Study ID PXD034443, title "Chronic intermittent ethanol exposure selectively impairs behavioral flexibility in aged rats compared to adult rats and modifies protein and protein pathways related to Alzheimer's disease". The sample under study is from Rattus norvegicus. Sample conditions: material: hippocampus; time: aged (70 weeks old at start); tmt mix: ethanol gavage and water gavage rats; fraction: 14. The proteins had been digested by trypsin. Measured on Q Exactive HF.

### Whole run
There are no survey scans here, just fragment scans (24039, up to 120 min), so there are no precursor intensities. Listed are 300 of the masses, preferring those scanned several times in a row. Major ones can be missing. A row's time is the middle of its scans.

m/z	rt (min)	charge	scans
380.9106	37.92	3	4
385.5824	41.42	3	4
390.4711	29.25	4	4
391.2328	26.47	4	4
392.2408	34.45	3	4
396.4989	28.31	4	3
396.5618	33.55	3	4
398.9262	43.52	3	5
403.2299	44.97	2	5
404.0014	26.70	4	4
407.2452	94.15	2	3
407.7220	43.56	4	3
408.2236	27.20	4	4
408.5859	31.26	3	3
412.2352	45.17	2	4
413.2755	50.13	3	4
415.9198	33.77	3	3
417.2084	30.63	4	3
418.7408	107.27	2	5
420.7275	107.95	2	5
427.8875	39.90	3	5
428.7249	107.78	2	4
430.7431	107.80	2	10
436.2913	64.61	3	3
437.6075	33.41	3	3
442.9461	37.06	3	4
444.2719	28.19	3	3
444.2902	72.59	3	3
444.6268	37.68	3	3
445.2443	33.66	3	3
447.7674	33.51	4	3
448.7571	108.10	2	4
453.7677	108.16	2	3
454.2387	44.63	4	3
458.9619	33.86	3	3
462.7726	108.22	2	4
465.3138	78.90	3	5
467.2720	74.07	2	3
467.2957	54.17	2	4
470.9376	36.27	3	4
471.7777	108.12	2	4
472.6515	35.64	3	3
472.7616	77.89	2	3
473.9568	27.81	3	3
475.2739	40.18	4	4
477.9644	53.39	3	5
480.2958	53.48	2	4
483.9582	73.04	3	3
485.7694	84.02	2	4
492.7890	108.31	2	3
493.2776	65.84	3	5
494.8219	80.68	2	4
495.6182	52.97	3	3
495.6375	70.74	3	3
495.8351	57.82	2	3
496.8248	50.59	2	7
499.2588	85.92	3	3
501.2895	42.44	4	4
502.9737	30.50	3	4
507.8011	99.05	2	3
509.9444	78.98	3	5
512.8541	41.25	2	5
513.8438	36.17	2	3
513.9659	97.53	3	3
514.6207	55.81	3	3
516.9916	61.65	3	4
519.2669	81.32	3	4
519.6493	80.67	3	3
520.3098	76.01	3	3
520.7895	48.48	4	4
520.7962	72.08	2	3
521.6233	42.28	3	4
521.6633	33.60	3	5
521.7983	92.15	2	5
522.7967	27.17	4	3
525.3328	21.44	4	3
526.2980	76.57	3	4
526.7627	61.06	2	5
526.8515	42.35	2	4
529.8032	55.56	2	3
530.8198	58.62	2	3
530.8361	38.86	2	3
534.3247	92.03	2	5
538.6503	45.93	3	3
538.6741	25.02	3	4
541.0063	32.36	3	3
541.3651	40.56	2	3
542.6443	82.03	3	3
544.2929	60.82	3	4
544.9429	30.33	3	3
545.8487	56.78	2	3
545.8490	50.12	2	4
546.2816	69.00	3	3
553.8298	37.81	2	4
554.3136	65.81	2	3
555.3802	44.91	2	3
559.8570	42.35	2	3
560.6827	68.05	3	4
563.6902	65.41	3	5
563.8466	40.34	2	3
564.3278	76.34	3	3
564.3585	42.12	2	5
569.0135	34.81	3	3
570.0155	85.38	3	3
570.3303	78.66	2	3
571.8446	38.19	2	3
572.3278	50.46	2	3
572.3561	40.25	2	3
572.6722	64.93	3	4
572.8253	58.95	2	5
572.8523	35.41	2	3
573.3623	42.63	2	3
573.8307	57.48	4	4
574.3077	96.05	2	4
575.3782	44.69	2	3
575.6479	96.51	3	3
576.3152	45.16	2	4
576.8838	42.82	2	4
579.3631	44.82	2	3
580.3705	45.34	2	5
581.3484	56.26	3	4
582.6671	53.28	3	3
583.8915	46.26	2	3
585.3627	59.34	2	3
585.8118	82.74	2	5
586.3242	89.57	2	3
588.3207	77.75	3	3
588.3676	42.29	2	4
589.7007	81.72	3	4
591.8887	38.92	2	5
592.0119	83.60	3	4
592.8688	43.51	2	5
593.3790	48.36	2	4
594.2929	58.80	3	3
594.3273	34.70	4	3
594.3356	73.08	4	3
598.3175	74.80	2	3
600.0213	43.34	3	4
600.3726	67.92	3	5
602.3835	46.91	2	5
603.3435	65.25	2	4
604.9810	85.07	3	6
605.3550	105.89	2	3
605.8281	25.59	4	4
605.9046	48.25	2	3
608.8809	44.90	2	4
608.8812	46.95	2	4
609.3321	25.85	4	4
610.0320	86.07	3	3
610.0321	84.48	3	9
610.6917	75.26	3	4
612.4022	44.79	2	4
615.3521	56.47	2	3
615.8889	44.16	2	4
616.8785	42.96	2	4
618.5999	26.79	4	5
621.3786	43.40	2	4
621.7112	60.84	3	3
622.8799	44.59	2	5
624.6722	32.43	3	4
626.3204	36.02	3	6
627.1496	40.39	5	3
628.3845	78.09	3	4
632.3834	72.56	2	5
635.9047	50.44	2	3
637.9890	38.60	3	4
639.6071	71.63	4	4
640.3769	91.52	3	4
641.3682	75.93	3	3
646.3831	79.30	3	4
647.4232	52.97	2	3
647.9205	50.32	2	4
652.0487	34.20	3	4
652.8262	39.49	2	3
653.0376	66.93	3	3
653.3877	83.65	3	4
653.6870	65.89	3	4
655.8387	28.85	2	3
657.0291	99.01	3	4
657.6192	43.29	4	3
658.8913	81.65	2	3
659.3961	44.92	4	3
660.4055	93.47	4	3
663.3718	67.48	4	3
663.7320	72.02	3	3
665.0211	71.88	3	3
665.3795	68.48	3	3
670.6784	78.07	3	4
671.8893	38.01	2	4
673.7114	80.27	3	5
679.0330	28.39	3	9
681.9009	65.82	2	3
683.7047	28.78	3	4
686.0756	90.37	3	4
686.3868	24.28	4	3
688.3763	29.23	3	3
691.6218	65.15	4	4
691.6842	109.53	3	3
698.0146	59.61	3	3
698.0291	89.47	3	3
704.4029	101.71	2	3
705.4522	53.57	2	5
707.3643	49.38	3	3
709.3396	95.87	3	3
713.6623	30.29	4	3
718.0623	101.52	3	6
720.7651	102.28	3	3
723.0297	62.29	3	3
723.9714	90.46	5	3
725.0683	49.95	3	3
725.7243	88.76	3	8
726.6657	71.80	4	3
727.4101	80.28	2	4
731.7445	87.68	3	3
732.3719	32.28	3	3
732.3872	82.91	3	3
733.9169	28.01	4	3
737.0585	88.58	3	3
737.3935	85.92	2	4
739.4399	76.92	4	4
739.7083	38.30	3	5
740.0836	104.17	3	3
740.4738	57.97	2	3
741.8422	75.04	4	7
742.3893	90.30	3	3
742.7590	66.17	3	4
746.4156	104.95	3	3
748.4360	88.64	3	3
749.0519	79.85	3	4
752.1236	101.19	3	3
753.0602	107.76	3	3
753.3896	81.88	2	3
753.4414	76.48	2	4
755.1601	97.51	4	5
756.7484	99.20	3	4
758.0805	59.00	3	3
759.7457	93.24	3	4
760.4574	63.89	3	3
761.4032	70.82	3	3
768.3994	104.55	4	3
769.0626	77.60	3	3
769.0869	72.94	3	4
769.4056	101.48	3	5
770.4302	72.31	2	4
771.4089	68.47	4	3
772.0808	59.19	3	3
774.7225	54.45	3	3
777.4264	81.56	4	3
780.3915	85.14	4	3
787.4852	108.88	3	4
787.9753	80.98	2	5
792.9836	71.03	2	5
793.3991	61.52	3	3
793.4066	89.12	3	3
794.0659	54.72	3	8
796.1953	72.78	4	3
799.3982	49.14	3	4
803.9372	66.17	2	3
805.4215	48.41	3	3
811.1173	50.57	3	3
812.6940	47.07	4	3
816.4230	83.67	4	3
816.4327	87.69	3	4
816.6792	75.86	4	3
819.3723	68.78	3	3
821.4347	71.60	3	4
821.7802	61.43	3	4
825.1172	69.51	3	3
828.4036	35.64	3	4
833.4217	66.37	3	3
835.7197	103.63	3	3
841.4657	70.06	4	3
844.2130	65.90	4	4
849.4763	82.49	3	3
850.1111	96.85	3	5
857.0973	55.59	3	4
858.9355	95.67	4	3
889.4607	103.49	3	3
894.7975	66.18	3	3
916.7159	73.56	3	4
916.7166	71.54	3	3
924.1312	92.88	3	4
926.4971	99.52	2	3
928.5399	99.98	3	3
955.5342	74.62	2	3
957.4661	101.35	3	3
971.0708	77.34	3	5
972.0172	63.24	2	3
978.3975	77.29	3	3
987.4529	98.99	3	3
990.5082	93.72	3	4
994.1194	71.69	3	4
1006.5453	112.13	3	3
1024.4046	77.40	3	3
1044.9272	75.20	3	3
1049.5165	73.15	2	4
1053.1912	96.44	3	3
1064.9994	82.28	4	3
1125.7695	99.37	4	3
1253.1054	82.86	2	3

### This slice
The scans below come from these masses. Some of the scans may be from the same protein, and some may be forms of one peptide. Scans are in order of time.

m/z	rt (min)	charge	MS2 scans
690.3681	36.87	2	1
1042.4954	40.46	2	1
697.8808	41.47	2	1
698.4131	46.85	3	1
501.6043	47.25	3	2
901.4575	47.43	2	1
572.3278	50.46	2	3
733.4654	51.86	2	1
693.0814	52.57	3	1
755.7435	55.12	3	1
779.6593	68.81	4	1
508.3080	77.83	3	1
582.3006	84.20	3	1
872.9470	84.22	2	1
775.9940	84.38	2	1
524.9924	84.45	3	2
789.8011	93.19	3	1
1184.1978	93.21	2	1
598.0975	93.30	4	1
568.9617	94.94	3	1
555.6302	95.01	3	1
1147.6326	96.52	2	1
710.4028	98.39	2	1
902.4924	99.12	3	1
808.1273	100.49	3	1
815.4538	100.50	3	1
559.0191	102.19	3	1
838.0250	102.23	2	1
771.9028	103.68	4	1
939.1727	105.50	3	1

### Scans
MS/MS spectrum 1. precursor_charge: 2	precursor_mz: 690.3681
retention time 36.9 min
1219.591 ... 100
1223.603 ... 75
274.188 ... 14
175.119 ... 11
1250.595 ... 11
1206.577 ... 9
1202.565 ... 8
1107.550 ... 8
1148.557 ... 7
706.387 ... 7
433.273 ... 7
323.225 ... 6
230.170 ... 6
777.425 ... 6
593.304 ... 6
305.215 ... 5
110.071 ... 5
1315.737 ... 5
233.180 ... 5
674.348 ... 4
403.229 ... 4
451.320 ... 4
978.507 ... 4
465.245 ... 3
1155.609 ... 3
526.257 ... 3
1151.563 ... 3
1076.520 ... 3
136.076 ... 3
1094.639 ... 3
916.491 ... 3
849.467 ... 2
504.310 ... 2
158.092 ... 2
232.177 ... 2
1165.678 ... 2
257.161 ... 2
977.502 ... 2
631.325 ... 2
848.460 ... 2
Top hit: (tmtpro)-C(cam)QLAAEEVR
Reliability: very strong, 99%
From: C2CD2-like (C2cd2l, F7EUW3)
Assignments:
m/z 158.092: y1-NH3
m/z 175.119: y1
m/z 257.161: y2-NH3
m/z 274.188: y2
m/z 305.215: whole tag
m/z 403.229: y3
m/z 465.245: b1
m/z 593.304: b2
m/z 674.348: y6
m/z 706.387: b3
m/z 777.425: b4
m/z 848.460: b5
m/z 977.502: b6

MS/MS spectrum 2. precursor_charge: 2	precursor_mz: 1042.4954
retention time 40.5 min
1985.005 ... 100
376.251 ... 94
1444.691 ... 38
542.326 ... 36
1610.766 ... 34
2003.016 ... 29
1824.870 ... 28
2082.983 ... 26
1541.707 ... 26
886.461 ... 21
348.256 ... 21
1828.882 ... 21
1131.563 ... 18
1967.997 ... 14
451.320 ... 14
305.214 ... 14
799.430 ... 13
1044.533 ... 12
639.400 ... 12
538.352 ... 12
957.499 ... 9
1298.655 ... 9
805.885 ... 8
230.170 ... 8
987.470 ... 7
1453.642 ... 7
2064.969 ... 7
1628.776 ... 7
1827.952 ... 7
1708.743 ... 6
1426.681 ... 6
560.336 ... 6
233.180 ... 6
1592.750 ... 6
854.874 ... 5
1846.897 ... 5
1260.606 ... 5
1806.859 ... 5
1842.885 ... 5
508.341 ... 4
Top hit: (tmtpro)-APS(ph)PSESSASC(cam)TSK(tmtpro)
Reliability: weak, 60%
Alternative assignments: (tmtpro)-APSPS(ph)ESSASC(cam)TSK(tmtpro) [very weak, 35%]
From: Ring finger protein 214 (Rnf214, D4A3V4)
Assignments for the leading candidate:
m/z 305.214: whole tag
m/z 348.256: a1
m/z 376.251: b1
m/z 451.320: y1
m/z 538.352: y2
m/z 542.326: b3-H3PO4
m/z 639.400: y3
m/z 799.430: y4
m/z 805.885: y13-H3PO4++
m/z 854.874: y13++
m/z 886.461: y5
m/z 957.499: y6
m/z 1044.533: y7
m/z 1131.563: y8
m/z 1260.606: y9
m/z 1426.681: y11-H2O
m/z 1444.691: y11
m/z 1610.766: y13-H3PO4
m/z 1708.743: y13

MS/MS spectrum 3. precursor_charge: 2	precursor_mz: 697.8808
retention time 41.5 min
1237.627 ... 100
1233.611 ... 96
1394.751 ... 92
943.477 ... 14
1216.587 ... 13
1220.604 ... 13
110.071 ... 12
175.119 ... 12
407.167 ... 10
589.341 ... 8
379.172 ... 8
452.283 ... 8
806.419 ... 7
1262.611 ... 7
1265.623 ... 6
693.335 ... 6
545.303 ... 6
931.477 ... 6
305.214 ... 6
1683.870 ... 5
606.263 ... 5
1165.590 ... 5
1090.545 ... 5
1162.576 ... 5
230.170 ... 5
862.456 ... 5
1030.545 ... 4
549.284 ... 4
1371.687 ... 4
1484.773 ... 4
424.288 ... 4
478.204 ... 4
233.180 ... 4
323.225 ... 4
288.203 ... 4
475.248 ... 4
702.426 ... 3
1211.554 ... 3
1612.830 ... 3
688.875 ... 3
Top hit: (tmtpro)-FHLC(cam)SVATR
Reliability: very strong, 99%
From: AP-2 complex subunit alpha (Ap2a1, D3ZUY8)
Assignments:
m/z 110.071: Imm-H
m/z 175.119: y1
m/z 305.214: whole tag
m/z 424.288: a1
m/z 452.283: b1
m/z 475.248: b5++
m/z 589.341: b2
m/z 688.875: p-H2O++
m/z 693.335: y6
m/z 702.426: b3
m/z 806.419: y7
m/z 862.456: b4
m/z 931.477: b5-H2O
m/z 943.477: y8
m/z 1030.545: b6-H2O
m/z 1394.751: p

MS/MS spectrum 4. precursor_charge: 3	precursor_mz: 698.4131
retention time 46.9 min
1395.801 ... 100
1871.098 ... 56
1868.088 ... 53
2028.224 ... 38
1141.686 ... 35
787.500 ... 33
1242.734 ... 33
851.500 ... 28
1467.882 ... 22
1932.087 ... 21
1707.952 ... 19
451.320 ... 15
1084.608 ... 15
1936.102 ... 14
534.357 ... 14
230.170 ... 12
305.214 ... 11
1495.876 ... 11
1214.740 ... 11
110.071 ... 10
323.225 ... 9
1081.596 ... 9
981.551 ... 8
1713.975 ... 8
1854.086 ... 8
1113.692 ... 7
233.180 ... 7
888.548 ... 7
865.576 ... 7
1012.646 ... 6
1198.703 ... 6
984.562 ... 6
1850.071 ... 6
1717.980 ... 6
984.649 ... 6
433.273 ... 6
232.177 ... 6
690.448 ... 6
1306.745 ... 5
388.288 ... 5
Top hit: (tmtpro)-QK(tmtpro)FETPGVM(ox)K(tmtpro)
Reliability: very strong, 99%
From: 2-oxoglutarate dehydrogenase-like, mitochondrial (Ogdhl, D3ZQD3)
Assignments:
m/z 305.214: whole tag
m/z 433.273: b1
m/z 451.320: y1
m/z 534.357: y2-CH4SO
m/z 690.448: y4-CH4SO
m/z 787.500: y5-CH4SO
m/z 851.500: y5
m/z 865.576: b2
m/z 888.548: y6-CH4SO
m/z 984.649: a3
m/z 1012.646: b3
m/z 1081.596: y7
m/z 1113.692: a4
m/z 1141.686: b4
m/z 1214.740: a5
m/z 1242.734: b5
m/z 1467.882: a8
m/z 1495.876: b8

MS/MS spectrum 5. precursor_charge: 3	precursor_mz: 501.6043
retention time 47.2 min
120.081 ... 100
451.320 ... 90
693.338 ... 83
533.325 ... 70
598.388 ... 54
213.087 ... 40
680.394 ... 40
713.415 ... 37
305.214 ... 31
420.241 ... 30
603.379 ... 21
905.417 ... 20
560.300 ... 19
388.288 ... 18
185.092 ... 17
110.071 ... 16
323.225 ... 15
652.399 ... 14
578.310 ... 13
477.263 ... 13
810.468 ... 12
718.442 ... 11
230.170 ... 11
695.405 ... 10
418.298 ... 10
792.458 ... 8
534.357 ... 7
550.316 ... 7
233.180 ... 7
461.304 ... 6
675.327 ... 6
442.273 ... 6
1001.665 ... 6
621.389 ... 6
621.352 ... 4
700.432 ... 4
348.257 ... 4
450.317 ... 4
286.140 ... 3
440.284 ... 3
Top hit: (tmtpro)-N(deam)GTDPDFK(tmtpro)
Reliability: very strong, 99%
From: Protein diaphanous homolog 1 (Diaph1, F1M775)
Assignments:
m/z 120.081: Imm-F
m/z 185.092: internal-DP-CO
m/z 213.087: internal-DP
m/z 305.214: whole tag
m/z 420.241: b1
m/z 451.320: y1
m/z 477.263: b2
m/z 550.316: a3
m/z 560.300: b3-H2O
m/z 578.310: b3
m/z 598.388: y2
m/z 675.327: b4-H2O
m/z 693.338: b4
m/z 695.405: y3-H2O
m/z 713.415: y3
m/z 792.458: y4-H2O
m/z 810.468: y4
m/z 905.417: b6

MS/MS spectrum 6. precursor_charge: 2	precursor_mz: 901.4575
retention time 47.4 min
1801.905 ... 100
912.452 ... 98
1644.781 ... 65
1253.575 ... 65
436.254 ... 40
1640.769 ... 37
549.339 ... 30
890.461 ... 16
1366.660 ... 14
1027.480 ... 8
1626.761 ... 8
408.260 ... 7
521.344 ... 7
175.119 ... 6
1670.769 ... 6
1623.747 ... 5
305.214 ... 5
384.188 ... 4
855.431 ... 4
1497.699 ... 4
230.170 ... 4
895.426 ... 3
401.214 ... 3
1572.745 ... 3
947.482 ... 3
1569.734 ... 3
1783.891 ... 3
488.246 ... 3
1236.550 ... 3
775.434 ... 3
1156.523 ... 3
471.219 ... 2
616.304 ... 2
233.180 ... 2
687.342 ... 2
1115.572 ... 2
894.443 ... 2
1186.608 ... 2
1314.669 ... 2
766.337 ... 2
Top hit: (tmtpro)-MIPEDGPAAQSPER
Reliability: very strong, 99%
From: 2-oxoglutarate dehydrogenase-like, mitochondrial (Ogdhl, D3ZQD3)
Assignments:
m/z 175.119: y1
m/z 305.214: whole tag
m/z 384.188: y3-NH3
m/z 401.214: y3
m/z 408.260: a1
m/z 436.254: b1
m/z 471.219: y4-NH3
m/z 488.246: y4
m/z 521.344: a2
m/z 549.339: b2
m/z 616.304: y5
m/z 687.342: y6
m/z 775.434: b4
m/z 855.431: y8
m/z 890.461: b5
m/z 894.443: y9-H2O
m/z 895.426: y9-NH3
m/z 912.452: y9
m/z 947.482: b6
m/z 1027.480: y10
m/z 1115.572: b8
m/z 1156.523: y11
m/z 1186.608: b9
m/z 1236.550: y12-NH3
m/z 1253.575: y12
m/z 1314.669: b10
m/z 1366.660: y13
m/z 1801.905: p

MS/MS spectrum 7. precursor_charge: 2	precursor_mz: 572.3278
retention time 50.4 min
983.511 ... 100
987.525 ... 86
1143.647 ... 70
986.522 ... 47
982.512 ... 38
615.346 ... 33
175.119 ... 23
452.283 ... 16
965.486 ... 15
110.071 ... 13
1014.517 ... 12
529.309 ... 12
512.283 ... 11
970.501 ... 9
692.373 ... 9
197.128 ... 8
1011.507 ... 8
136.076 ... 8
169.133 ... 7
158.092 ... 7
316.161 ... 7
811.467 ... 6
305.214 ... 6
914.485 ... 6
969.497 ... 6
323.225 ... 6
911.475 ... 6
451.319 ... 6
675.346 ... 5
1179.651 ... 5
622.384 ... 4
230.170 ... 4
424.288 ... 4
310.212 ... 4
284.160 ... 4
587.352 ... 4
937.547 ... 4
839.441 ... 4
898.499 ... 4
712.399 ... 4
Top hit: (tmtpro)-FYPVSAR
Reliability: very strong, 99%
From: V-type proton ATPase subunit S1 (Atp6ap1, O54715)
Assignments:
m/z 136.076: Imm-Y
m/z 158.092: y1-NH3
m/z 175.119: y1
m/z 284.160: internal-PVS
m/z 305.214: whole tag
m/z 316.161: y3-NH3
m/z 424.288: a1
m/z 452.283: b1
m/z 512.283: y5-NH3
m/z 529.309: y5
m/z 587.352: a2
m/z 615.346: b2
m/z 675.346: y6-NH3
m/z 692.373: y6
m/z 712.399: b3
m/z 811.467: b4
m/z 898.499: b5
m/z 1143.647: p

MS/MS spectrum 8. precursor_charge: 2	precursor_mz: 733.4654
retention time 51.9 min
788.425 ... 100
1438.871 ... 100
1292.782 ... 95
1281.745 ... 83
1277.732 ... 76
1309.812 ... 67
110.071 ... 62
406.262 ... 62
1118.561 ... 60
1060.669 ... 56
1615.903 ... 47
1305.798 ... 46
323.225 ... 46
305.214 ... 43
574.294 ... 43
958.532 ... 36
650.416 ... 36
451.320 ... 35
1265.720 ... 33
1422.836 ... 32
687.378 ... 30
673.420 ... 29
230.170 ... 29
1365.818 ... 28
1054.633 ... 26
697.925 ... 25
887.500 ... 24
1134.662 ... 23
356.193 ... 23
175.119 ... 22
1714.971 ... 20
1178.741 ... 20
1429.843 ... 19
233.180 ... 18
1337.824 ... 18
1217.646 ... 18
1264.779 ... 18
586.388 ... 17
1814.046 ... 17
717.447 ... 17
Top hit: (tmtpro)-TPLTVAQK(tmtpro)
Reliability: strong, 90%
From: Exosome complex component 10 (Exosc10, D4A1X2)
Assignments:
m/z 305.214: whole tag
m/z 406.262: b1
m/z 451.320: y1
m/z 650.416: y3
m/z 717.447: b4
m/z 1060.669: y7

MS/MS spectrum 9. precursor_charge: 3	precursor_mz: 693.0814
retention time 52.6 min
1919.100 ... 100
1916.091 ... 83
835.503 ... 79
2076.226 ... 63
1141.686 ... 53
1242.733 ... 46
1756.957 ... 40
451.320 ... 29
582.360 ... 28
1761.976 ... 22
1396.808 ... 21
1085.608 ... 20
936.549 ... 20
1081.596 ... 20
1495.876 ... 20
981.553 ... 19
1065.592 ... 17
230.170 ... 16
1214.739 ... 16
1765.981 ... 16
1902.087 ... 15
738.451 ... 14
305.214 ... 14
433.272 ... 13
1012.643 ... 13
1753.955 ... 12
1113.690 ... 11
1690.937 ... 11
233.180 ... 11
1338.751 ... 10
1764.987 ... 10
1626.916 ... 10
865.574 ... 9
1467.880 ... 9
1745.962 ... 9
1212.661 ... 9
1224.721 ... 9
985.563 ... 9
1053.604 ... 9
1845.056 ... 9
Relative to scan 4, the neutral mass is about 16.00 Da lighter. Recurring here: scan 4's b1, b2, b3, b4, b5, b8 and y1. Moved by the same mass: scan 4's y5 to 835.503, y7 to 1065.592.
Top hit: (tmtpro)-QK(tmtpro)FETPGVMK(tmtpro)
Reliability: very strong, 99%
From: 2-oxoglutarate dehydrogenase-like, mitochondrial (Ogdhl, D3ZQD3)
Assignments:
m/z 305.214: whole tag
m/z 433.272: b1
m/z 451.320: y1
m/z 582.360: y2
m/z 738.451: y4
m/z 835.503: y5
m/z 865.574: b2
m/z 936.549: y6
m/z 1012.643: b3
m/z 1065.592: y7
m/z 1113.690: a4
m/z 1141.686: b4
m/z 1212.661: y8
m/z 1214.739: a5
m/z 1224.721: b5-H2O
m/z 1242.733: b5
m/z 1396.808: b7
m/z 1467.880: a8
m/z 1495.876: b8
m/z 1626.916: b9

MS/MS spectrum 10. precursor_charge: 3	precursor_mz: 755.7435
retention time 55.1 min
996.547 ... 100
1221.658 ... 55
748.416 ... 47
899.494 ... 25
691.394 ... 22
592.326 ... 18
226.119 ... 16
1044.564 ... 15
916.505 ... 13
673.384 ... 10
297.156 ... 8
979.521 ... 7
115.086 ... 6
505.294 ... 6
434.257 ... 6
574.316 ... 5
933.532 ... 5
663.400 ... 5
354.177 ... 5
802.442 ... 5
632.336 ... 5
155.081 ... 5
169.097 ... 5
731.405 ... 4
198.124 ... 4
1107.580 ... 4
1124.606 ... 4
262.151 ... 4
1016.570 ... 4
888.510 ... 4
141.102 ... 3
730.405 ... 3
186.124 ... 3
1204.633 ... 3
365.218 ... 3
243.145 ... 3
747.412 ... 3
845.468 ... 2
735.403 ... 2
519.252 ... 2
Top hit: (tmtpro)-EASVGPAQPQPPAVIQESR
Reliability: very strong, 99%
From: 2-oxoglutarate dehydrogenase-like, mitochondrial (Ogdhl, D3ZQD3)
Assignments:
m/z 141.102: internal-PA-CO
m/z 155.081: internal-GP
m/z 169.097: internal-PA
m/z 198.124: internal-QP-CO
m/z 226.119: internal-QP
m/z 262.151: y2
m/z 297.156: internal-PAQ
m/z 354.177: internal-QPQ
m/z 365.218: internal-PPAV
m/z 434.257: b1
m/z 505.294: b2
m/z 519.252: y4
m/z 574.316: b3-H2O
m/z 592.326: b3
m/z 632.336: y5
m/z 663.400: a4
m/z 673.384: b4-H2O
m/z 691.394: b4
m/z 730.405: b5-H2O
m/z 731.405: y6
m/z 748.416: b5
m/z 802.442: y7
m/z 845.468: b6
m/z 888.510: a7
m/z 899.494: y8
m/z 916.505: b7
m/z 979.521: y9-NH3
m/z 996.547: y9
m/z 1016.570: a8
m/z 1044.564: b8
m/z 1107.580: y10-NH3
m/z 1124.606: y10
m/z 1204.633: y11-NH3
m/z 1221.658: y11

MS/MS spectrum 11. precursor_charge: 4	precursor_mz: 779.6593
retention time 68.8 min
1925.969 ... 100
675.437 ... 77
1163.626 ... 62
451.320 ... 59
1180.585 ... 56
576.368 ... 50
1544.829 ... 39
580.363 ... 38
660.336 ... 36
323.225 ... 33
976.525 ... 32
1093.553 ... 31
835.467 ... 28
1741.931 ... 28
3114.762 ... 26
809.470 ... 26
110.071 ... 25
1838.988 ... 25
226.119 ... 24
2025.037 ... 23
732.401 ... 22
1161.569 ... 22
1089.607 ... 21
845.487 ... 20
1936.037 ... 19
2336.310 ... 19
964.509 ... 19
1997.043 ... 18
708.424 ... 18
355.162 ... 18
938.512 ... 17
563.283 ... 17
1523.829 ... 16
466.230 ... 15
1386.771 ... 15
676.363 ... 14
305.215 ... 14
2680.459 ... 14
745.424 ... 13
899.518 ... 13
Top hit: (tmtpro)-SLAVC(cam)EESPPPPAAEIPQETQEK(tmtpro)
Reliability: very strong, 99%
From: R3H domain containing 1 (R3hdm1, F1LNT3)
Assignments:
m/z 226.119: internal-PQ
m/z 305.215: whole tag
m/z 355.162: internal-PQE
m/z 451.320: y1
m/z 466.230: internal-PPAAE
m/z 563.283: internal-PPPAAE
m/z 576.368: b3
m/z 580.363: y2
m/z 675.437: b4
m/z 708.424: y3
m/z 809.470: y4
m/z 835.467: b5
m/z 938.512: y5
m/z 964.509: b6
m/z 1093.553: b7
m/z 1163.626: y7
m/z 1180.585: b8
m/z 1741.931: y13
m/z 1838.988: y14
m/z 1936.037: y15

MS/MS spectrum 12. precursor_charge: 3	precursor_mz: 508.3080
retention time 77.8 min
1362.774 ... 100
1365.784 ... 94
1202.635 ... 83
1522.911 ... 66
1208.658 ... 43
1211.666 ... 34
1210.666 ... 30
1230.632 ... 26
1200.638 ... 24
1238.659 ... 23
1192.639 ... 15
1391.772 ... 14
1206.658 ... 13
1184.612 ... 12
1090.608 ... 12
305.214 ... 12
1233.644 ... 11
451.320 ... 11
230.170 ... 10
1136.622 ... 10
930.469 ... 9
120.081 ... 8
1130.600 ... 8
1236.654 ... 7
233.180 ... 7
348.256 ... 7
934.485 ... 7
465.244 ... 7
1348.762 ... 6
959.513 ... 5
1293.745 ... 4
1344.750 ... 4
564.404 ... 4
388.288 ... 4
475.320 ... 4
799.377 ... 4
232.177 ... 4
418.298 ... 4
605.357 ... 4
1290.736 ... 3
Top hit: (tmtpro)-LNLYELK(tmtpro) plus a sodium ion in place of a proton (+21.982 Da), site not determined
Reliability: very weak, 30%
From: Proteasome subunit beta type-3 (Psmb3, P40112), if the peptide is right
Assignments:
m/z 305.214: whole tag
m/z 418.298: b1
m/z 451.320: y1
m/z 564.404: y2
m/z 959.513: b5
m/z 1522.911: p

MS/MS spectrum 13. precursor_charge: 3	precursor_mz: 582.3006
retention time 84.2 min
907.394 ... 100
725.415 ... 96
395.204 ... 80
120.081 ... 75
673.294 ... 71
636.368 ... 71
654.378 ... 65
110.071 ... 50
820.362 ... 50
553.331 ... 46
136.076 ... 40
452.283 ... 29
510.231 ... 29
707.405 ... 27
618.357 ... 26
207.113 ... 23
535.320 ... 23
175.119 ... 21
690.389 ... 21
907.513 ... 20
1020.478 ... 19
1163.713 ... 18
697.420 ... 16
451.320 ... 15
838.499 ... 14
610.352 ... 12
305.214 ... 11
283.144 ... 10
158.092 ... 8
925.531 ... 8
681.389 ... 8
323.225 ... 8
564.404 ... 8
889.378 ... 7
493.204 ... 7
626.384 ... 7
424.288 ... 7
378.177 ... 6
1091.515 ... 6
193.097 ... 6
Top hit: (tmtpro)-FTTALSFYDGYR
Reliability: very strong, 99%
From: 6-phosphogluconate dehydrogenase, decarboxylating (Pgd, P85968)
Assignments:
m/z 120.081: Imm-F
m/z 136.076: Imm-Y
m/z 158.092: y1-NH3
m/z 175.119: y1
m/z 305.214: whole tag
m/z 378.177: y3-NH3
m/z 395.204: y3
m/z 424.288: a1
m/z 452.283: b1
m/z 493.204: y4-NH3
m/z 510.231: y4
m/z 535.320: b2-H2O
m/z 553.331: b2
m/z 626.384: a3
m/z 636.368: b3-H2O
m/z 654.378: b3
m/z 673.294: y5
m/z 697.420: a4
m/z 707.405: b4-H2O
m/z 725.415: b4
m/z 820.362: y6
m/z 838.499: b5
m/z 889.378: y7-H2O
m/z 907.394: y7
m/z 907.513: b6-H2O
m/z 925.531: b6
m/z 1020.478: y8
m/z 1091.515: y9

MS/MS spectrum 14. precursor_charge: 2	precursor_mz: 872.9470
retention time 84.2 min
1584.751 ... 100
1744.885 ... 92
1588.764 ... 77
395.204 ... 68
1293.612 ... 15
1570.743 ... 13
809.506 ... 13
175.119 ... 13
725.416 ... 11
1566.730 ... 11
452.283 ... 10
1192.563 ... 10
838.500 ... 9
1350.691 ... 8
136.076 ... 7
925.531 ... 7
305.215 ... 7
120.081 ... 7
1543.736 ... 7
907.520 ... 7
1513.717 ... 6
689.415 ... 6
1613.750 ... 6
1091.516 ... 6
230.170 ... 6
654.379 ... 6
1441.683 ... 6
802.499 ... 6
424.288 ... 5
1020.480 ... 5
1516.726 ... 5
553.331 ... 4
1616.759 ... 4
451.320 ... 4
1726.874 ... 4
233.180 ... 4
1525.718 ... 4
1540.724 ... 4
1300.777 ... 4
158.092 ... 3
Same neutral mass as scan 13, in a different charge state and at about the same time. Recurring here: that scan's b3, b4, b5, b6, y1, y3, y8 and y9.
Top hit: (tmtpro)-FTTALSFYDGYR
Reliability: very strong, 99%
From: 6-phosphogluconate dehydrogenase, decarboxylating (Pgd, P85968)
Assignments:
m/z 120.081: Imm-F
m/z 136.076: Imm-Y
m/z 158.092: y1-NH3
m/z 175.119: y1
m/z 305.215: whole tag
m/z 395.204: y3
m/z 424.288: a1
m/z 452.283: b1
m/z 553.331: b2
m/z 654.379: b3
m/z 725.416: b4
m/z 838.500: b5
m/z 907.520: b6-H2O
m/z 925.531: b6
m/z 1020.480: y8
m/z 1091.516: y9
m/z 1192.563: y10
m/z 1293.612: y11
m/z 1350.691: b9
m/z 1744.885: p

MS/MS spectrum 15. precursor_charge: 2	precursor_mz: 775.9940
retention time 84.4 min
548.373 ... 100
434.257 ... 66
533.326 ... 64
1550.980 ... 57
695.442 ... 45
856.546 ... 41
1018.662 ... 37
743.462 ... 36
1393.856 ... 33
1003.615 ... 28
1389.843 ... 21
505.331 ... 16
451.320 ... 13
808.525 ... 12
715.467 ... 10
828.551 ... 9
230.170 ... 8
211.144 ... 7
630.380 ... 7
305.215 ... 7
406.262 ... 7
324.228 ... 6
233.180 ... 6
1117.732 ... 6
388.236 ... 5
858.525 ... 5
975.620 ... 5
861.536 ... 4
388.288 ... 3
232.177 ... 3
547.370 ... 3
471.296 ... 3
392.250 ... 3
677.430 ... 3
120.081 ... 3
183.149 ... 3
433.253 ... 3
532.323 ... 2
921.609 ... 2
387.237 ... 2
Top hit: (tmtpro)-EVPLIFPK(tmtpro)
Reliability: very strong, 99%
From: Acyl-CoA thioesterase 9 (Acot9, Q5U2X8)
Assignments:
m/z 120.081: Imm-F
m/z 183.149: internal-PL-CO
m/z 211.144: internal-PL
m/z 305.215: whole tag
m/z 324.228: internal-PLI
m/z 406.262: a1
m/z 434.257: b1
m/z 451.320: y1
m/z 471.296: internal-PLIF
m/z 505.331: a2
m/z 533.326: b2
m/z 548.373: y2
m/z 630.380: b3
m/z 677.430: y3-H2O
m/z 695.442: y3
m/z 715.467: a4
m/z 743.462: b4
m/z 808.525: y4
m/z 828.551: a5
m/z 856.546: b5
m/z 921.609: y5
m/z 975.620: a6
m/z 1003.615: b6
m/z 1018.662: y6
m/z 1117.732: y7
m/z 1550.980: p

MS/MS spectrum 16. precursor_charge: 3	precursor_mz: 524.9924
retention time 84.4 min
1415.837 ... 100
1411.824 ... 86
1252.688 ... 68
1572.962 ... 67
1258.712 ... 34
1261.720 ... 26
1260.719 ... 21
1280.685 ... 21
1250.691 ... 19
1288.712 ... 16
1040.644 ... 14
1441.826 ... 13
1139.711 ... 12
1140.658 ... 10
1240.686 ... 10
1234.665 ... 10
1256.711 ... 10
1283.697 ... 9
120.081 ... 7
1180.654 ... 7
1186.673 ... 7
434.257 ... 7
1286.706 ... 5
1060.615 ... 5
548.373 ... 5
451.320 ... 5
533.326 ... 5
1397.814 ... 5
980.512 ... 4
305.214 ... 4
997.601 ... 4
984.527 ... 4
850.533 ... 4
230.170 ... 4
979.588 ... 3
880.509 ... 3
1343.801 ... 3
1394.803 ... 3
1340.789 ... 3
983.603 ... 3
Top hit: none found

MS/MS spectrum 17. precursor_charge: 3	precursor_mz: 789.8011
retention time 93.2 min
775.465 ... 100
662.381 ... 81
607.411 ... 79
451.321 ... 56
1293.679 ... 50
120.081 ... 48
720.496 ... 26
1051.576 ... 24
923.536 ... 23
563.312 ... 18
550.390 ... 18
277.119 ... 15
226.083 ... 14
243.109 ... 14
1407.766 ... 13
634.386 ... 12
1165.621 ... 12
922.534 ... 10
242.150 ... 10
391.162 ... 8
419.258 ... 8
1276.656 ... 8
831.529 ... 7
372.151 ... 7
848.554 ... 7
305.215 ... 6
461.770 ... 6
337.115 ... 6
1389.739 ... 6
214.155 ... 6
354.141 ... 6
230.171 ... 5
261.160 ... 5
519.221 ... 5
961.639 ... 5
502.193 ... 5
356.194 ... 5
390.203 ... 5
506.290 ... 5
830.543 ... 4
Top hit: (tmtpro)-NSGVLFENQLLQIGVK(tmtpro)
Reliability: very strong, 99%
From: AP-2 complex subunit alpha (Ap2a1, D3ZUY8)
Assignments:
m/z 120.081: Imm-F
m/z 214.155: internal-QL-CO
m/z 242.150: internal-QL
m/z 243.109: internal-NQ
m/z 261.160: internal-LF
m/z 277.119: internal-FE
m/z 305.215: whole tag
m/z 354.141: internal-ENQ-H2O
m/z 356.194: internal-NQL
m/z 372.151: internal-ENQ
m/z 390.203: internal-LFE
m/z 391.162: internal-FEN
m/z 419.258: b1
m/z 451.321: y1
m/z 506.290: b2
m/z 519.221: internal-FENQ
m/z 550.390: y2
m/z 563.312: b3
m/z 607.411: y3
m/z 634.386: a4
m/z 662.381: b4
m/z 720.496: y4
m/z 775.465: b5
m/z 831.529: y5-NH3
m/z 848.554: y5
m/z 922.534: b6
m/z 961.639: y6
m/z 1051.576: b7
m/z 1165.621: b8
m/z 1276.656: b9-NH3
m/z 1293.679: b9
m/z 1389.739: b10-NH3

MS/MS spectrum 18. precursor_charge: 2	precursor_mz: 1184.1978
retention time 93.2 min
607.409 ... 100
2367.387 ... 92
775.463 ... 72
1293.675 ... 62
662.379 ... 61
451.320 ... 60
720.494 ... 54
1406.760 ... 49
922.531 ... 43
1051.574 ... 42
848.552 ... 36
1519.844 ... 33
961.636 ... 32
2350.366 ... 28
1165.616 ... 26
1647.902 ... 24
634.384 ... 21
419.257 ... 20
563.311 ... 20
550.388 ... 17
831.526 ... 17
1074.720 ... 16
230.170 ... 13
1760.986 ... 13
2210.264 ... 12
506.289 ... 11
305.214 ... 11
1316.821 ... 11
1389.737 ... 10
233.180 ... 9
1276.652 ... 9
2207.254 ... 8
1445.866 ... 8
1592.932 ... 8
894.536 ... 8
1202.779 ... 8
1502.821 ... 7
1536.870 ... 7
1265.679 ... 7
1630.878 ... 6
Same neutral mass as scan 17, in a different charge state and at about the same time. Shared peaks include that scan's b8, b9, y1, y2, y3, y4, y5 and y6.
Top hit: (tmtpro)-NSGVLFENQLLQIGVK(tmtpro)
Reliability: very strong, 99%
From: AP-2 complex subunit alpha (Ap2a1, D3ZUY8)
Assignments:
m/z 305.214: whole tag
m/z 419.257: b1
m/z 451.320: y1
m/z 506.289: b2
m/z 550.388: y2
m/z 563.311: b3
m/z 607.409: y3
m/z 634.384: a4
m/z 662.379: b4
m/z 720.494: y4
m/z 775.463: b5
m/z 831.526: y5-NH3
m/z 848.552: y5
m/z 894.536: y13-NH3++
m/z 922.531: b6
m/z 961.636: y6
m/z 1051.574: b7
m/z 1074.720: y7
m/z 1165.616: b8
m/z 1202.779: y8
m/z 1265.679: a9
m/z 1276.652: b9-NH3
m/z 1293.675: b9
m/z 1316.821: y9
m/z 1389.737: b10-NH3
m/z 1406.760: b10
m/z 1445.866: y10
m/z 1502.821: b11-NH3
m/z 1519.844: b11
m/z 1592.932: y11
m/z 1630.878: b12-NH3
m/z 1647.902: b12
m/z 1760.986: b13
m/z 2367.387: p

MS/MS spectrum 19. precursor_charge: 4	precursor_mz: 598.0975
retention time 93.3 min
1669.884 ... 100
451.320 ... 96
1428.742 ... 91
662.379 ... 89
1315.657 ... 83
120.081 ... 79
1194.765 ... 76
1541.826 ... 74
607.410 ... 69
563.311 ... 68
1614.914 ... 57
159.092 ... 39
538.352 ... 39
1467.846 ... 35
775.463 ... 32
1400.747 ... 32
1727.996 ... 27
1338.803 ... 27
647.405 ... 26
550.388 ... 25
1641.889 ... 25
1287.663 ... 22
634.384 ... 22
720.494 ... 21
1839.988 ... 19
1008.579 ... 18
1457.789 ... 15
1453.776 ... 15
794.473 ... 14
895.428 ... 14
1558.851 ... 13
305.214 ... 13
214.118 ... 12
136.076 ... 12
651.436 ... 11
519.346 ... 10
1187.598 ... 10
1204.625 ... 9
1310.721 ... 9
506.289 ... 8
Relative to scan 17, this peptide measures about 21.98 Da heavier. Shared peaks include that scan's b2, b3, b4, b5, y1, y2, y3 and y4. Moved by the same mass: scan 17's b8 to 1187.598, b9 to 1315.657.
Top hit: (tmtpro)-NSGVLFENQLLQIGVK(tmtpro) and a sodium ion in place of a proton (+21.982 Da), position not fixed by the fragments
Reliability: strong, 90%
From: AP-2 complex subunit alpha (Ap2a1, D3ZUY8)
Assignments:
m/z 120.081: Imm-F
m/z 305.214: whole tag
m/z 451.320: y1
m/z 506.289: b2
m/z 550.388: y2
m/z 563.311: b3
m/z 607.410: y3
m/z 634.384: a4
m/z 662.379: b4
m/z 720.494: y4
m/z 775.463: b5
m/z 1187.598: b8
m/z 1287.663: a9
m/z 1315.657: b9
m/z 1400.747: a10
m/z 1428.742: b10
m/z 1467.846: y10
m/z 1541.826: b11
m/z 1614.914: y11
m/z 1641.889: a12
m/z 1669.884: b12
m/z 1727.996: y12
m/z 1839.988: b14

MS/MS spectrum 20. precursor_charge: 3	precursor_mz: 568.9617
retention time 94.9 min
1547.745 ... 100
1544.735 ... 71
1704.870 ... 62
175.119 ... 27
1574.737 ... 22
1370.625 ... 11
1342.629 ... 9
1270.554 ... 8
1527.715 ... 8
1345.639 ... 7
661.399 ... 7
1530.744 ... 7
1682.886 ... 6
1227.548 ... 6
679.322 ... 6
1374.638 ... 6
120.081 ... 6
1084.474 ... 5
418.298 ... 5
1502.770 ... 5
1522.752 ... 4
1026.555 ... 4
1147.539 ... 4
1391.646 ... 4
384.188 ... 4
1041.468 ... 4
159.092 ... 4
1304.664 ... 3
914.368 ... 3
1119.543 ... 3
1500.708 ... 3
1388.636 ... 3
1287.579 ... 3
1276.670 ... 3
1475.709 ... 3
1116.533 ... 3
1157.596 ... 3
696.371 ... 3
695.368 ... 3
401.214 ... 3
Top hit: (tmtpro)-LWGLTEMFPER with a sodium ion in place of a proton (+21.982 Da) (unlocalised)
Reliability: strong, 90%
From: Mitochondrial import receptor subunit TOM22 homolog (Tomm22, Q75Q41)
Assignments:
m/z 120.081: Imm-F
m/z 159.092: Imm-W
m/z 175.119: y1
m/z 384.188: y3-NH3
m/z 401.214: y3
m/z 418.298: b1
m/z 661.399: b3
m/z 679.322: y5
m/z 914.368: y7-NH3
m/z 1026.555: b6
m/z 1084.474: y9-NH3
m/z 1157.596: b7
m/z 1270.554: y10-NH3
m/z 1276.670: a8
m/z 1287.579: y10
m/z 1304.664: b8
m/z 1704.870: p

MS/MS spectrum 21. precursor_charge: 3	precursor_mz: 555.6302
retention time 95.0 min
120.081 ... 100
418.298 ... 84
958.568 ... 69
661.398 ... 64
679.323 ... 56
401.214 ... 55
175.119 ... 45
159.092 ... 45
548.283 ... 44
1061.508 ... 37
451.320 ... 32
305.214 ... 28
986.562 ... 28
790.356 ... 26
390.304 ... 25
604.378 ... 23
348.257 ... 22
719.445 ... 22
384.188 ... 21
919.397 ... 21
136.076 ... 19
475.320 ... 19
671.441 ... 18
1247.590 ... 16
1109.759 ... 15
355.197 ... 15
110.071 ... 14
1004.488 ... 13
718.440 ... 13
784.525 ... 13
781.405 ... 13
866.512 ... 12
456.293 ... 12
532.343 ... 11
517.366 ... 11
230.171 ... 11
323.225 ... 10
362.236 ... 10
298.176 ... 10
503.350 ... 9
Against scan 20, this peptide measures about 39.99 Da lighter. The peaks in common include that scan's b1, b3, y1, y3 and y5. Moved by the same mass: that scan's b6 to 986.562, y10 to 1247.590.
Top hit: (tmtpro)-LWGLTE(-h2o)MFPER
Reliability: weak, 55%
Alternative assignments: (tmtpro)-LWGLT(-h2o)EMFPER [very weak, 35%]
From: Mitochondrial import receptor subunit TOM22 homolog (Tomm22, Q75Q41)
Assignments for the leading candidate:
m/z 120.081: Imm-F
m/z 159.092: Imm-W
m/z 175.119: y1
m/z 305.214: whole tag
m/z 384.188: y3-NH3
m/z 390.304: a1
m/z 401.214: y3
m/z 418.298: b1
m/z 548.283: y4
m/z 604.378: b2
m/z 661.398: b3
m/z 679.323: y5
m/z 790.356: y6
m/z 958.568: a6
m/z 986.562: b6
m/z 1004.488: y8
m/z 1061.508: y9
m/z 1247.590: y10

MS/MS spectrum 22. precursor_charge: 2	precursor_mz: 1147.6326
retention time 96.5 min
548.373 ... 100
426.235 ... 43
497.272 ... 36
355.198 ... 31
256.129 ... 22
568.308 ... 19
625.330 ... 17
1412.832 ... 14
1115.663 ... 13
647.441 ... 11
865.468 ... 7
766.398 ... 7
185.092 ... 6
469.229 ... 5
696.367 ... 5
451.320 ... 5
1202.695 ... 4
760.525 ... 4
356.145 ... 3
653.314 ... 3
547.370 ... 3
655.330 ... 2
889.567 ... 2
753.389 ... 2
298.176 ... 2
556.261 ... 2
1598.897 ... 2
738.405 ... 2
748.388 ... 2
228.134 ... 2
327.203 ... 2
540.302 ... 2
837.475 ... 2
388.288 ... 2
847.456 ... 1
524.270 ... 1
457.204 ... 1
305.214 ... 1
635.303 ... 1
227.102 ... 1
Top hit: (ac)-AAAVAAAGAGEPLSPEELVPK(tmtpro)
Reliability: very strong, 99%
From: Mitochondrial import receptor subunit TOM22 homolog (Tomm22, Q75Q41)
Assignments:
m/z 185.092: b2
m/z 227.102: internal-EP
m/z 228.134: a3
m/z 256.129: b3
m/z 298.176: internal-PLS
m/z 305.214: whole tag
m/z 327.203: a4
m/z 355.198: b4
m/z 356.145: internal-PEE
m/z 426.235: b5
m/z 451.320: y1
m/z 469.229: internal-PEEL
m/z 497.272: b6
m/z 524.270: internal-PLSPE
m/z 548.373: y2
m/z 568.308: b7
m/z 625.330: b8
m/z 647.441: y3
m/z 653.314: internal-PLSPEE
m/z 696.367: b9
m/z 753.389: b10
m/z 760.525: y4
m/z 889.567: y5
m/z 1115.663: y7
m/z 1202.695: y8
m/z 1412.832: y10
m/z 1598.897: y12

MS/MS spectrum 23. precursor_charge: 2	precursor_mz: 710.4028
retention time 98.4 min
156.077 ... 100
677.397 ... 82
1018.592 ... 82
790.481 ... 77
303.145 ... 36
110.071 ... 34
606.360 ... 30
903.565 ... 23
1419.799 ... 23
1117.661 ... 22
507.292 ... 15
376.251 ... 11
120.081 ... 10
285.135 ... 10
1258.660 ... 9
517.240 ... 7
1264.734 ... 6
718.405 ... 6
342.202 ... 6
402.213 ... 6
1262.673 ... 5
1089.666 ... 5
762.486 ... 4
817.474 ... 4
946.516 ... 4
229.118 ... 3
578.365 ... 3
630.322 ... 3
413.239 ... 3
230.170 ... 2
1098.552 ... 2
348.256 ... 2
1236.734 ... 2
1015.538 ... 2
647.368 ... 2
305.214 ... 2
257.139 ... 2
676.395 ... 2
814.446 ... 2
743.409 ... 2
Top hit: (tmtpro)-AMVALIDVFH
Reliability: very strong, 99%
From: Protein S100-B (S100b, P04631)
Assignments:
m/z 110.071: Imm-H
m/z 120.081: Imm-F
m/z 156.077: y1
m/z 229.118: internal-ID
m/z 285.135: y2-H2O
m/z 303.145: y2
m/z 305.214: whole tag
m/z 342.202: internal-LID
m/z 348.256: a1
m/z 376.251: b1
m/z 402.213: y3
m/z 413.239: internal-ALID
m/z 507.292: b2
m/z 517.240: y4
m/z 578.365: a3
m/z 606.360: b3
m/z 630.322: y5
m/z 677.397: b4
m/z 743.409: y6
m/z 762.486: a5
m/z 790.481: b5
m/z 814.446: y7
m/z 903.565: b6
m/z 1018.592: b7
m/z 1089.666: a8
m/z 1117.661: b8
m/z 1236.734: a9
m/z 1264.734: b9
m/z 1419.799: p

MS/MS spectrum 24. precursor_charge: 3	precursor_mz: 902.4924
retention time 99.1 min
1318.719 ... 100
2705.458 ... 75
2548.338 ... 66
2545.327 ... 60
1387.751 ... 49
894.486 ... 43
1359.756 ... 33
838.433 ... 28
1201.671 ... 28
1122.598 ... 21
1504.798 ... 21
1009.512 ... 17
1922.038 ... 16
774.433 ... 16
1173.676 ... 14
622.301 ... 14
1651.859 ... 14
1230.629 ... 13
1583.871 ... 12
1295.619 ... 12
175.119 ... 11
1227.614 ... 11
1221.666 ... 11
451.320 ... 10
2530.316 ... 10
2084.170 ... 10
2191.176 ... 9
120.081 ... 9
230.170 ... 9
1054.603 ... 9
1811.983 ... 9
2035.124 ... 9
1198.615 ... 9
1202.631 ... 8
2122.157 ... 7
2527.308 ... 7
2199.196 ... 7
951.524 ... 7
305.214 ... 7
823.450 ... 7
Top hit: (tmtpro)-SDDK(tmtpro)FWPVLDATFVMVAR
Reliability: very strong, 99%
From: Acyl-CoA thioesterase 9 (Acot9, Q5U2X8)
Assignments:
m/z 120.081: Imm-F
m/z 175.119: y1
m/z 305.214: whole tag
m/z 622.301: b3
m/z 823.450: y7
m/z 894.486: y8
m/z 1009.512: y9
m/z 1054.603: b4
m/z 1122.598: y10
m/z 1173.676: a5
m/z 1201.671: b5
m/z 1221.666: y11
m/z 1318.719: y12
m/z 1359.756: a6
m/z 1387.751: b6
m/z 1504.798: y13
m/z 1583.871: b8
m/z 1651.859: y14
m/z 1811.983: b10
m/z 2084.170: y15
m/z 2199.196: y16
m/z 2705.458: p

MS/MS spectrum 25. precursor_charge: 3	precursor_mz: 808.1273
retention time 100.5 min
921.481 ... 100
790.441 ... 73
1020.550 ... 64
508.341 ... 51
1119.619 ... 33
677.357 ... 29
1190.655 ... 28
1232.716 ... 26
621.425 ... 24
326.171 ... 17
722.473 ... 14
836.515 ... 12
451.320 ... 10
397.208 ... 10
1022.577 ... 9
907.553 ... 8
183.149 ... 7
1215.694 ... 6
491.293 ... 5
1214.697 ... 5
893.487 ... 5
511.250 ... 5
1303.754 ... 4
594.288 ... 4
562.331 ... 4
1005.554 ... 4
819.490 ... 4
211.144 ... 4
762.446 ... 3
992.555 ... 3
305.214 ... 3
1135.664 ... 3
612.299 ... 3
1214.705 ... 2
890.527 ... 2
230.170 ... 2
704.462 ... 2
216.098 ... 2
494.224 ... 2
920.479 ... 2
Top hit: (tmtpro)-WADLMVVAPLDANTLGK(tmtpro)
Reliability: very strong, 99%
From: Phosphopantothenoylcysteine decarboxylase (Ppcdc, A0A8I6A6H7)
Assignments:
m/z 183.149: internal-PL-CO
m/z 211.144: internal-PL
m/z 216.098: internal-NT
m/z 305.214: whole tag
m/z 326.171: internal-PLD
m/z 397.208: internal-APLD
m/z 451.320: y1
m/z 491.293: b1
m/z 508.341: y2
m/z 511.250: internal-PLDAN
m/z 562.331: b2
m/z 612.299: internal-PLDANT
m/z 621.425: y3
m/z 677.357: b3
m/z 704.462: y4-H2O
m/z 722.473: y4
m/z 762.446: a4
m/z 790.441: b4
m/z 819.490: y5-NH3
m/z 836.515: y5
m/z 890.527: y6-NH3
m/z 893.487: a5
m/z 907.553: y6
m/z 921.481: b5
m/z 992.555: a6
m/z 1005.554: y7-NH3
m/z 1020.550: b6
m/z 1022.577: y7
m/z 1119.619: b7
m/z 1135.664: y8
m/z 1190.655: b8
m/z 1214.705: y9-H2O
m/z 1215.694: y9-NH3
m/z 1232.716: y9
m/z 1303.754: y10

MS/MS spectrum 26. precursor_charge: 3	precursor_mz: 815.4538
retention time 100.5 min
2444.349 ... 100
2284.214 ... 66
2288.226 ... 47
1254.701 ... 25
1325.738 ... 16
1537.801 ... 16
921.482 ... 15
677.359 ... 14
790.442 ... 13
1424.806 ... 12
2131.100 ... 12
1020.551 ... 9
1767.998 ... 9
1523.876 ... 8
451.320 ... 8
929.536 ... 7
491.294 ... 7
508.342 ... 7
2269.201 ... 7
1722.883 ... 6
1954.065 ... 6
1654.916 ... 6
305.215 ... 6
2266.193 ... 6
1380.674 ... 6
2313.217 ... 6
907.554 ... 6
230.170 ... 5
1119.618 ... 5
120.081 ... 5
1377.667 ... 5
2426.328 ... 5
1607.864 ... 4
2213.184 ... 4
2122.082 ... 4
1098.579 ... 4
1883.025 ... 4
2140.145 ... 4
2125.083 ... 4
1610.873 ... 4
Relative to scan 25, the neutral mass is about 21.98 Da heavier. Recurring here: scan 25's b3, b4, b5, b6, b7, y1, y2 and y6. Moved by the same mass: scan 25's y9 to 1254.701, y10 to 1325.738.
Top hit: (tmtpro)-WADLMVVAPLDANTLGK(tmtpro) with a sodium ion in place of a proton (+21.982 Da) (unlocalised)
Reliability: strong, 90%
From: Phosphopantothenoylcysteine decarboxylase (Ppcdc, A0A8I6A6H7)
Assignments:
m/z 305.215: whole tag
m/z 451.320: y1
m/z 491.294: b1
m/z 508.342: y2
m/z 677.359: b3
m/z 790.442: b4
m/z 907.554: y6
m/z 921.482: b5
m/z 1020.551: b6
m/z 1119.618: b7
m/z 1254.701: y9
m/z 1325.738: y10
m/z 1424.806: y11
m/z 1523.876: y12
m/z 1537.801: b11
m/z 1654.916: y13
m/z 1722.883: b13
m/z 1767.998: y14
m/z 1883.025: y15
m/z 1954.065: y16
m/z 2444.349: p

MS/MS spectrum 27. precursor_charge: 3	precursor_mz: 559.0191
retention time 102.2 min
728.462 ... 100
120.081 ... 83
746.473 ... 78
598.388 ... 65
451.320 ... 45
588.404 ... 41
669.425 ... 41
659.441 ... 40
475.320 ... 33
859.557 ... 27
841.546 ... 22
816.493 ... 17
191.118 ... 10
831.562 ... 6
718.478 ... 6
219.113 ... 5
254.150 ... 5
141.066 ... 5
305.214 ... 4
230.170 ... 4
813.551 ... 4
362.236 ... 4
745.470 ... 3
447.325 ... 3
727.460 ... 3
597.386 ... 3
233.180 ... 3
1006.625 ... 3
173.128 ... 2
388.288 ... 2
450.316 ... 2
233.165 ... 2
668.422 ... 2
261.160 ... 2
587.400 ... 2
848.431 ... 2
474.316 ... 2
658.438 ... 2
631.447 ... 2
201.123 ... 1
Top hit: (tmtpro)-GLLASLFAFK(tmtpro)
Reliability: very strong, 99%
From: C2CD2-like (C2cd2l, F7EUW3)
Assignments:
m/z 120.081: Imm-F
m/z 173.128: internal-SL-CO
m/z 191.118: internal-FA-CO
m/z 201.123: internal-SL
m/z 219.113: internal-FA
m/z 233.165: internal-LF-CO
m/z 261.160: internal-LF
m/z 305.214: whole tag
m/z 362.236: b1
m/z 447.325: a2
m/z 451.320: y1
m/z 475.320: b2
m/z 588.404: b3
m/z 598.388: y2
m/z 631.447: a4
m/z 659.441: b4
m/z 669.425: y3
m/z 718.478: a5
m/z 728.462: b5-H2O
m/z 746.473: b5
m/z 816.493: y4
m/z 831.562: a6
m/z 841.546: b6-H2O
m/z 859.557: b6
m/z 1006.625: b7

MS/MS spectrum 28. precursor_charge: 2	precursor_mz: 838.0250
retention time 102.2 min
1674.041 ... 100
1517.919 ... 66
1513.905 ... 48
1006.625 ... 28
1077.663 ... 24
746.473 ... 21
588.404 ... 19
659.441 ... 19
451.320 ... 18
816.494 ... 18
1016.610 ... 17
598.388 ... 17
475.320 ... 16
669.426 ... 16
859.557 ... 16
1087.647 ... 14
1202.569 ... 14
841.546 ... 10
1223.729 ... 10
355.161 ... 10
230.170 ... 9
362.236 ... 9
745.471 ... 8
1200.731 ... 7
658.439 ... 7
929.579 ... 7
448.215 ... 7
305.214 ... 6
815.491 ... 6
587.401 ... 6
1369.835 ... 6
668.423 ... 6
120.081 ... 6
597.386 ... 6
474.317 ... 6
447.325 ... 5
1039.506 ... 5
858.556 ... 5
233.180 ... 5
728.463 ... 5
The same neutral mass as scan 27, at another charge and at about the same time. Recurring here: that scan's b4, b5, b6, b7, y1, y2, y3 and y4.
Top hit: (tmtpro)-GLLASLFAFK(tmtpro)
Reliability: very strong, 99%
From: C2CD2-like (C2cd2l, F7EUW3)
Assignments:
m/z 120.081: Imm-F
m/z 305.214: whole tag
m/z 362.236: b1
m/z 447.325: a2
m/z 451.320: y1
m/z 475.320: b2
m/z 588.404: b3
m/z 598.388: y2
m/z 659.441: b4
m/z 669.426: y3
m/z 728.463: b5-H2O
m/z 746.473: b5
m/z 816.494: y4
m/z 841.546: b6-H2O
m/z 859.557: b6
m/z 929.579: y5
m/z 1006.625: b7
m/z 1016.610: y6
m/z 1077.663: b8
m/z 1087.647: y7
m/z 1200.731: y8

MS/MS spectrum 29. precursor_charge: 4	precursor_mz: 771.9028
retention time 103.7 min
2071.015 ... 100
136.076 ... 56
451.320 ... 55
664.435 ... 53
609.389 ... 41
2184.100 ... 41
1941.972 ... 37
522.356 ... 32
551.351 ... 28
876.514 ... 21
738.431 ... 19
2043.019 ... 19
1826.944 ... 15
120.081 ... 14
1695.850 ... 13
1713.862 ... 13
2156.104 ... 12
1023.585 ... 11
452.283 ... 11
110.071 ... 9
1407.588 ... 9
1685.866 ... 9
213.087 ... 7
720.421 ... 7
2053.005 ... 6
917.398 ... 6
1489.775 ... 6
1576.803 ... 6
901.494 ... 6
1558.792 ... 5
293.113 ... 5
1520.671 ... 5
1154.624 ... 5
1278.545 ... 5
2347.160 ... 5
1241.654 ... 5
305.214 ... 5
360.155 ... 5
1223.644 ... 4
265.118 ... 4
Top hit: (tmtpro)-FVIPDFMSFTSHIDELYESAK(tmtpro)
Reliability: very strong, 99%
From: Glutaminase kidney isoform, mitochondrial (Gls, P13264)
Assignments:
m/z 110.071: Imm-H
m/z 120.081: Imm-F
m/z 136.076: Imm-Y
m/z 213.087: internal-PD
m/z 265.118: internal-YE-CO
m/z 293.113: internal-YE
m/z 305.214: whole tag
m/z 360.155: internal-PDF
m/z 451.320: y1
m/z 452.283: b1
m/z 522.356: y2
m/z 551.351: b2
m/z 609.389: y3
m/z 664.435: b3
m/z 720.421: y4-H2O
m/z 738.431: y4
m/z 876.514: b5
m/z 901.494: y5
m/z 1023.585: b6
m/z 1154.624: b7
m/z 1223.644: b8-H2O
m/z 1241.654: b8
m/z 1489.775: b10
m/z 1558.792: b11-H2O
m/z 1576.803: b11
m/z 1685.866: a12
m/z 1695.850: b12-H2O
m/z 1713.862: b12
m/z 1826.944: b13
m/z 1941.972: b14
m/z 2043.019: a15
m/z 2053.005: b15-H2O
m/z 2071.015: b15
m/z 2156.104: a16
m/z 2184.100: b16
m/z 2347.160: b17

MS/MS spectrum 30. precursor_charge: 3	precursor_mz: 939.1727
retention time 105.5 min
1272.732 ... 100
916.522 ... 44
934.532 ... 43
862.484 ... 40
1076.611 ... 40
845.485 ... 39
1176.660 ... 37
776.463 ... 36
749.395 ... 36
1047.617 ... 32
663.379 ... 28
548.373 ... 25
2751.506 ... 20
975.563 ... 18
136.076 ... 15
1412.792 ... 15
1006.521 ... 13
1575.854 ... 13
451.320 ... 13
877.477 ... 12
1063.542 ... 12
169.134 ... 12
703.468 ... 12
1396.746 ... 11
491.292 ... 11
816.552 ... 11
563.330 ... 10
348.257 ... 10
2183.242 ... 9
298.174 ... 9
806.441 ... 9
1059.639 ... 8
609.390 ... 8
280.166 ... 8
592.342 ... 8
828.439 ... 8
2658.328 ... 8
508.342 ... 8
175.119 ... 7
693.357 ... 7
Top hit: (tmtpro)-WTAISALEYGM(ox)PVTLIGEAVFAR
Reliability: very strong, 99%
From: 6-phosphogluconate dehydrogenase, decarboxylating (Pgd, P85968)
Assignments:
m/z 136.076: Imm-Y
m/z 175.119: y1
m/z 280.166: internal-PVT-H2O
m/z 298.174: internal-PVT
m/z 491.292: b1
m/z 563.330: y5
m/z 592.342: b2
m/z 663.379: b3
m/z 749.395: y7
m/z 776.463: b4
m/z 845.485: b5-H2O
m/z 862.484: y8
m/z 916.522: b6-H2O
m/z 934.532: b6
m/z 975.563: y9
m/z 1047.617: b7
m/z 1076.611: y10
m/z 1176.660: b8
m/z 1272.732: y12
m/z 1396.746: b10
m/z 1412.792: y14-CH4SO
m/z 1575.854: y15-CH4SO

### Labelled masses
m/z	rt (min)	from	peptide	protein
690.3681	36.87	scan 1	(tmtpro)-C(cam)QLAAEEVR	C2cd2l
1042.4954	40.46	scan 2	(tmtpro)-APS(ph)PSESSASC(cam)TSK(tmtpro) (site uncertain)	Rnf214
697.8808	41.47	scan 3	(tmtpro)-FHLC(cam)SVATR	Ap2a1
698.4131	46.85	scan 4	(tmtpro)-QK(tmtpro)FETPGVM(ox)K(tmtpro)	Ogdhl
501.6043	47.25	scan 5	(tmtpro)-N(deam)GTDPDFK(tmtpro)	Diaph1
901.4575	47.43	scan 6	(tmtpro)-MIPEDGPAAQSPER	Ogdhl
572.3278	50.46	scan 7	(tmtpro)-FYPVSAR	Atp6ap1
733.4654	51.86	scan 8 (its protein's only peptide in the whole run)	(tmtpro)-TPLTVAQK(tmtpro)	Exosc10 (rests on one peptide)
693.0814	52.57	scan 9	(tmtpro)-QK(tmtpro)FETPGVMK(tmtpro)	Ogdhl
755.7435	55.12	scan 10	(tmtpro)-EASVGPAQPQPPAVIQESR	Ogdhl
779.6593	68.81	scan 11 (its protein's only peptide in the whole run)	(tmtpro)-SLAVC(cam)EESPPPPAAEIPQETQEK(tmtpro)	R3hdm1 (rests on one peptide)
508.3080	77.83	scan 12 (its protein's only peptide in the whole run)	(tmtpro)-LNLYELK(tmtpro) and a sodium ion in place of a proton (+21.982 Da), position not fixed by the fragments (only a guess)	Psmb3, if the peptide is right (rests on one peptide)
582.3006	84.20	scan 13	(tmtpro)-FTTALSFYDGYR	Pgd
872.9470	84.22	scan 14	(tmtpro)-FTTALSFYDGYR	Pgd
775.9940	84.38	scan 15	(tmtpro)-EVPLIFPK(tmtpro)	Acot9
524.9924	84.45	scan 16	no label	-
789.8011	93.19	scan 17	(tmtpro)-NSGVLFENQLLQIGVK(tmtpro)	Ap2a1
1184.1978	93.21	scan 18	(tmtpro)-NSGVLFENQLLQIGVK(tmtpro)	Ap2a1
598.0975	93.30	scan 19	(tmtpro)-NSGVLFENQLLQIGVK(tmtpro) and a sodium ion in place of a proton (+21.982 Da), position not fixed by the fragments	Ap2a1
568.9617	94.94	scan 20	(tmtpro)-LWGLTEMFPER and a sodium ion in place of a proton (+21.982 Da), position not fixed by the fragments	Tomm22
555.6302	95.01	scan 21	(tmtpro)-LWGLTE(-h2o)MFPER (site uncertain)	Tomm22
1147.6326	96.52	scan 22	(ac)-AAAVAAAGAGEPLSPEELVPK(tmtpro)	Tomm22
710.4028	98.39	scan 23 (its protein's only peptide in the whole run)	(tmtpro)-AMVALIDVFH	S100b (rests on one peptide)
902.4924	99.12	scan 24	(tmtpro)-SDDK(tmtpro)FWPVLDATFVMVAR	Acot9
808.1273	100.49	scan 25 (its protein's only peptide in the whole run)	(tmtpro)-WADLMVVAPLDANTLGK(tmtpro)	Ppcdc (rests on one peptide)
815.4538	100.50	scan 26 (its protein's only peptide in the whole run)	(tmtpro)-WADLMVVAPLDANTLGK(tmtpro) with a sodium ion in place of a proton (+21.982 Da) (unlocalised)	Ppcdc (rests on one peptide)
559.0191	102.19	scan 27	(tmtpro)-GLLASLFAFK(tmtpro)	C2cd2l
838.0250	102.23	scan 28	(tmtpro)-GLLASLFAFK(tmtpro)	C2cd2l
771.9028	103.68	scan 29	(tmtpro)-FVIPDFMSFTSHIDELYESAK(tmtpro)	Gls
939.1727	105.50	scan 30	(tmtpro)-WTAISALEYGM(ox)PVTLIGEAVFAR	Pgd

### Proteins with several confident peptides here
- Scans 1, 27 and 28: 2 peptides of C2CD2-like (C2cd2l, F7EUW3). These scans cover residues 87-96 and 154-162 of its 708 residues.
- Scans 3, 17, 18 and 19: 2 peptides of AP-2 complex subunit alpha (Ap2a1, D3ZUY8). These scans cover residues 530-538 and 751-766 of its 977 residues.
- Scans 4, 6, 9 and 10: 3 peptides of 2-oxoglutarate dehydrogenase-like, mitochondrial (Ogdhl, D3ZQD3). These scans cover residues 80-98, 223-232 and 870-883 of its 1010 residues.
- Scans 13, 14 and 30: 2 peptides of 6-phosphogluconate dehydrogenase, decarboxylating (Pgd, P85968). These scans cover residues 266-288 and 423-434 of its 483 residues.
- Scans 15 and 24: 2 peptides of Acyl-CoA thioesterase 9 (Acot9, Q5U2X8). These scans cover residues 189-206 and 400-407 of its 439 residues.
- Scans 20, 21 and 22: 2 peptides of Mitochondrial import receptor subunit TOM22 homolog (Tomm22, Q75Q41). These scans cover residues 2-22 and 48-58 of its 142 residues.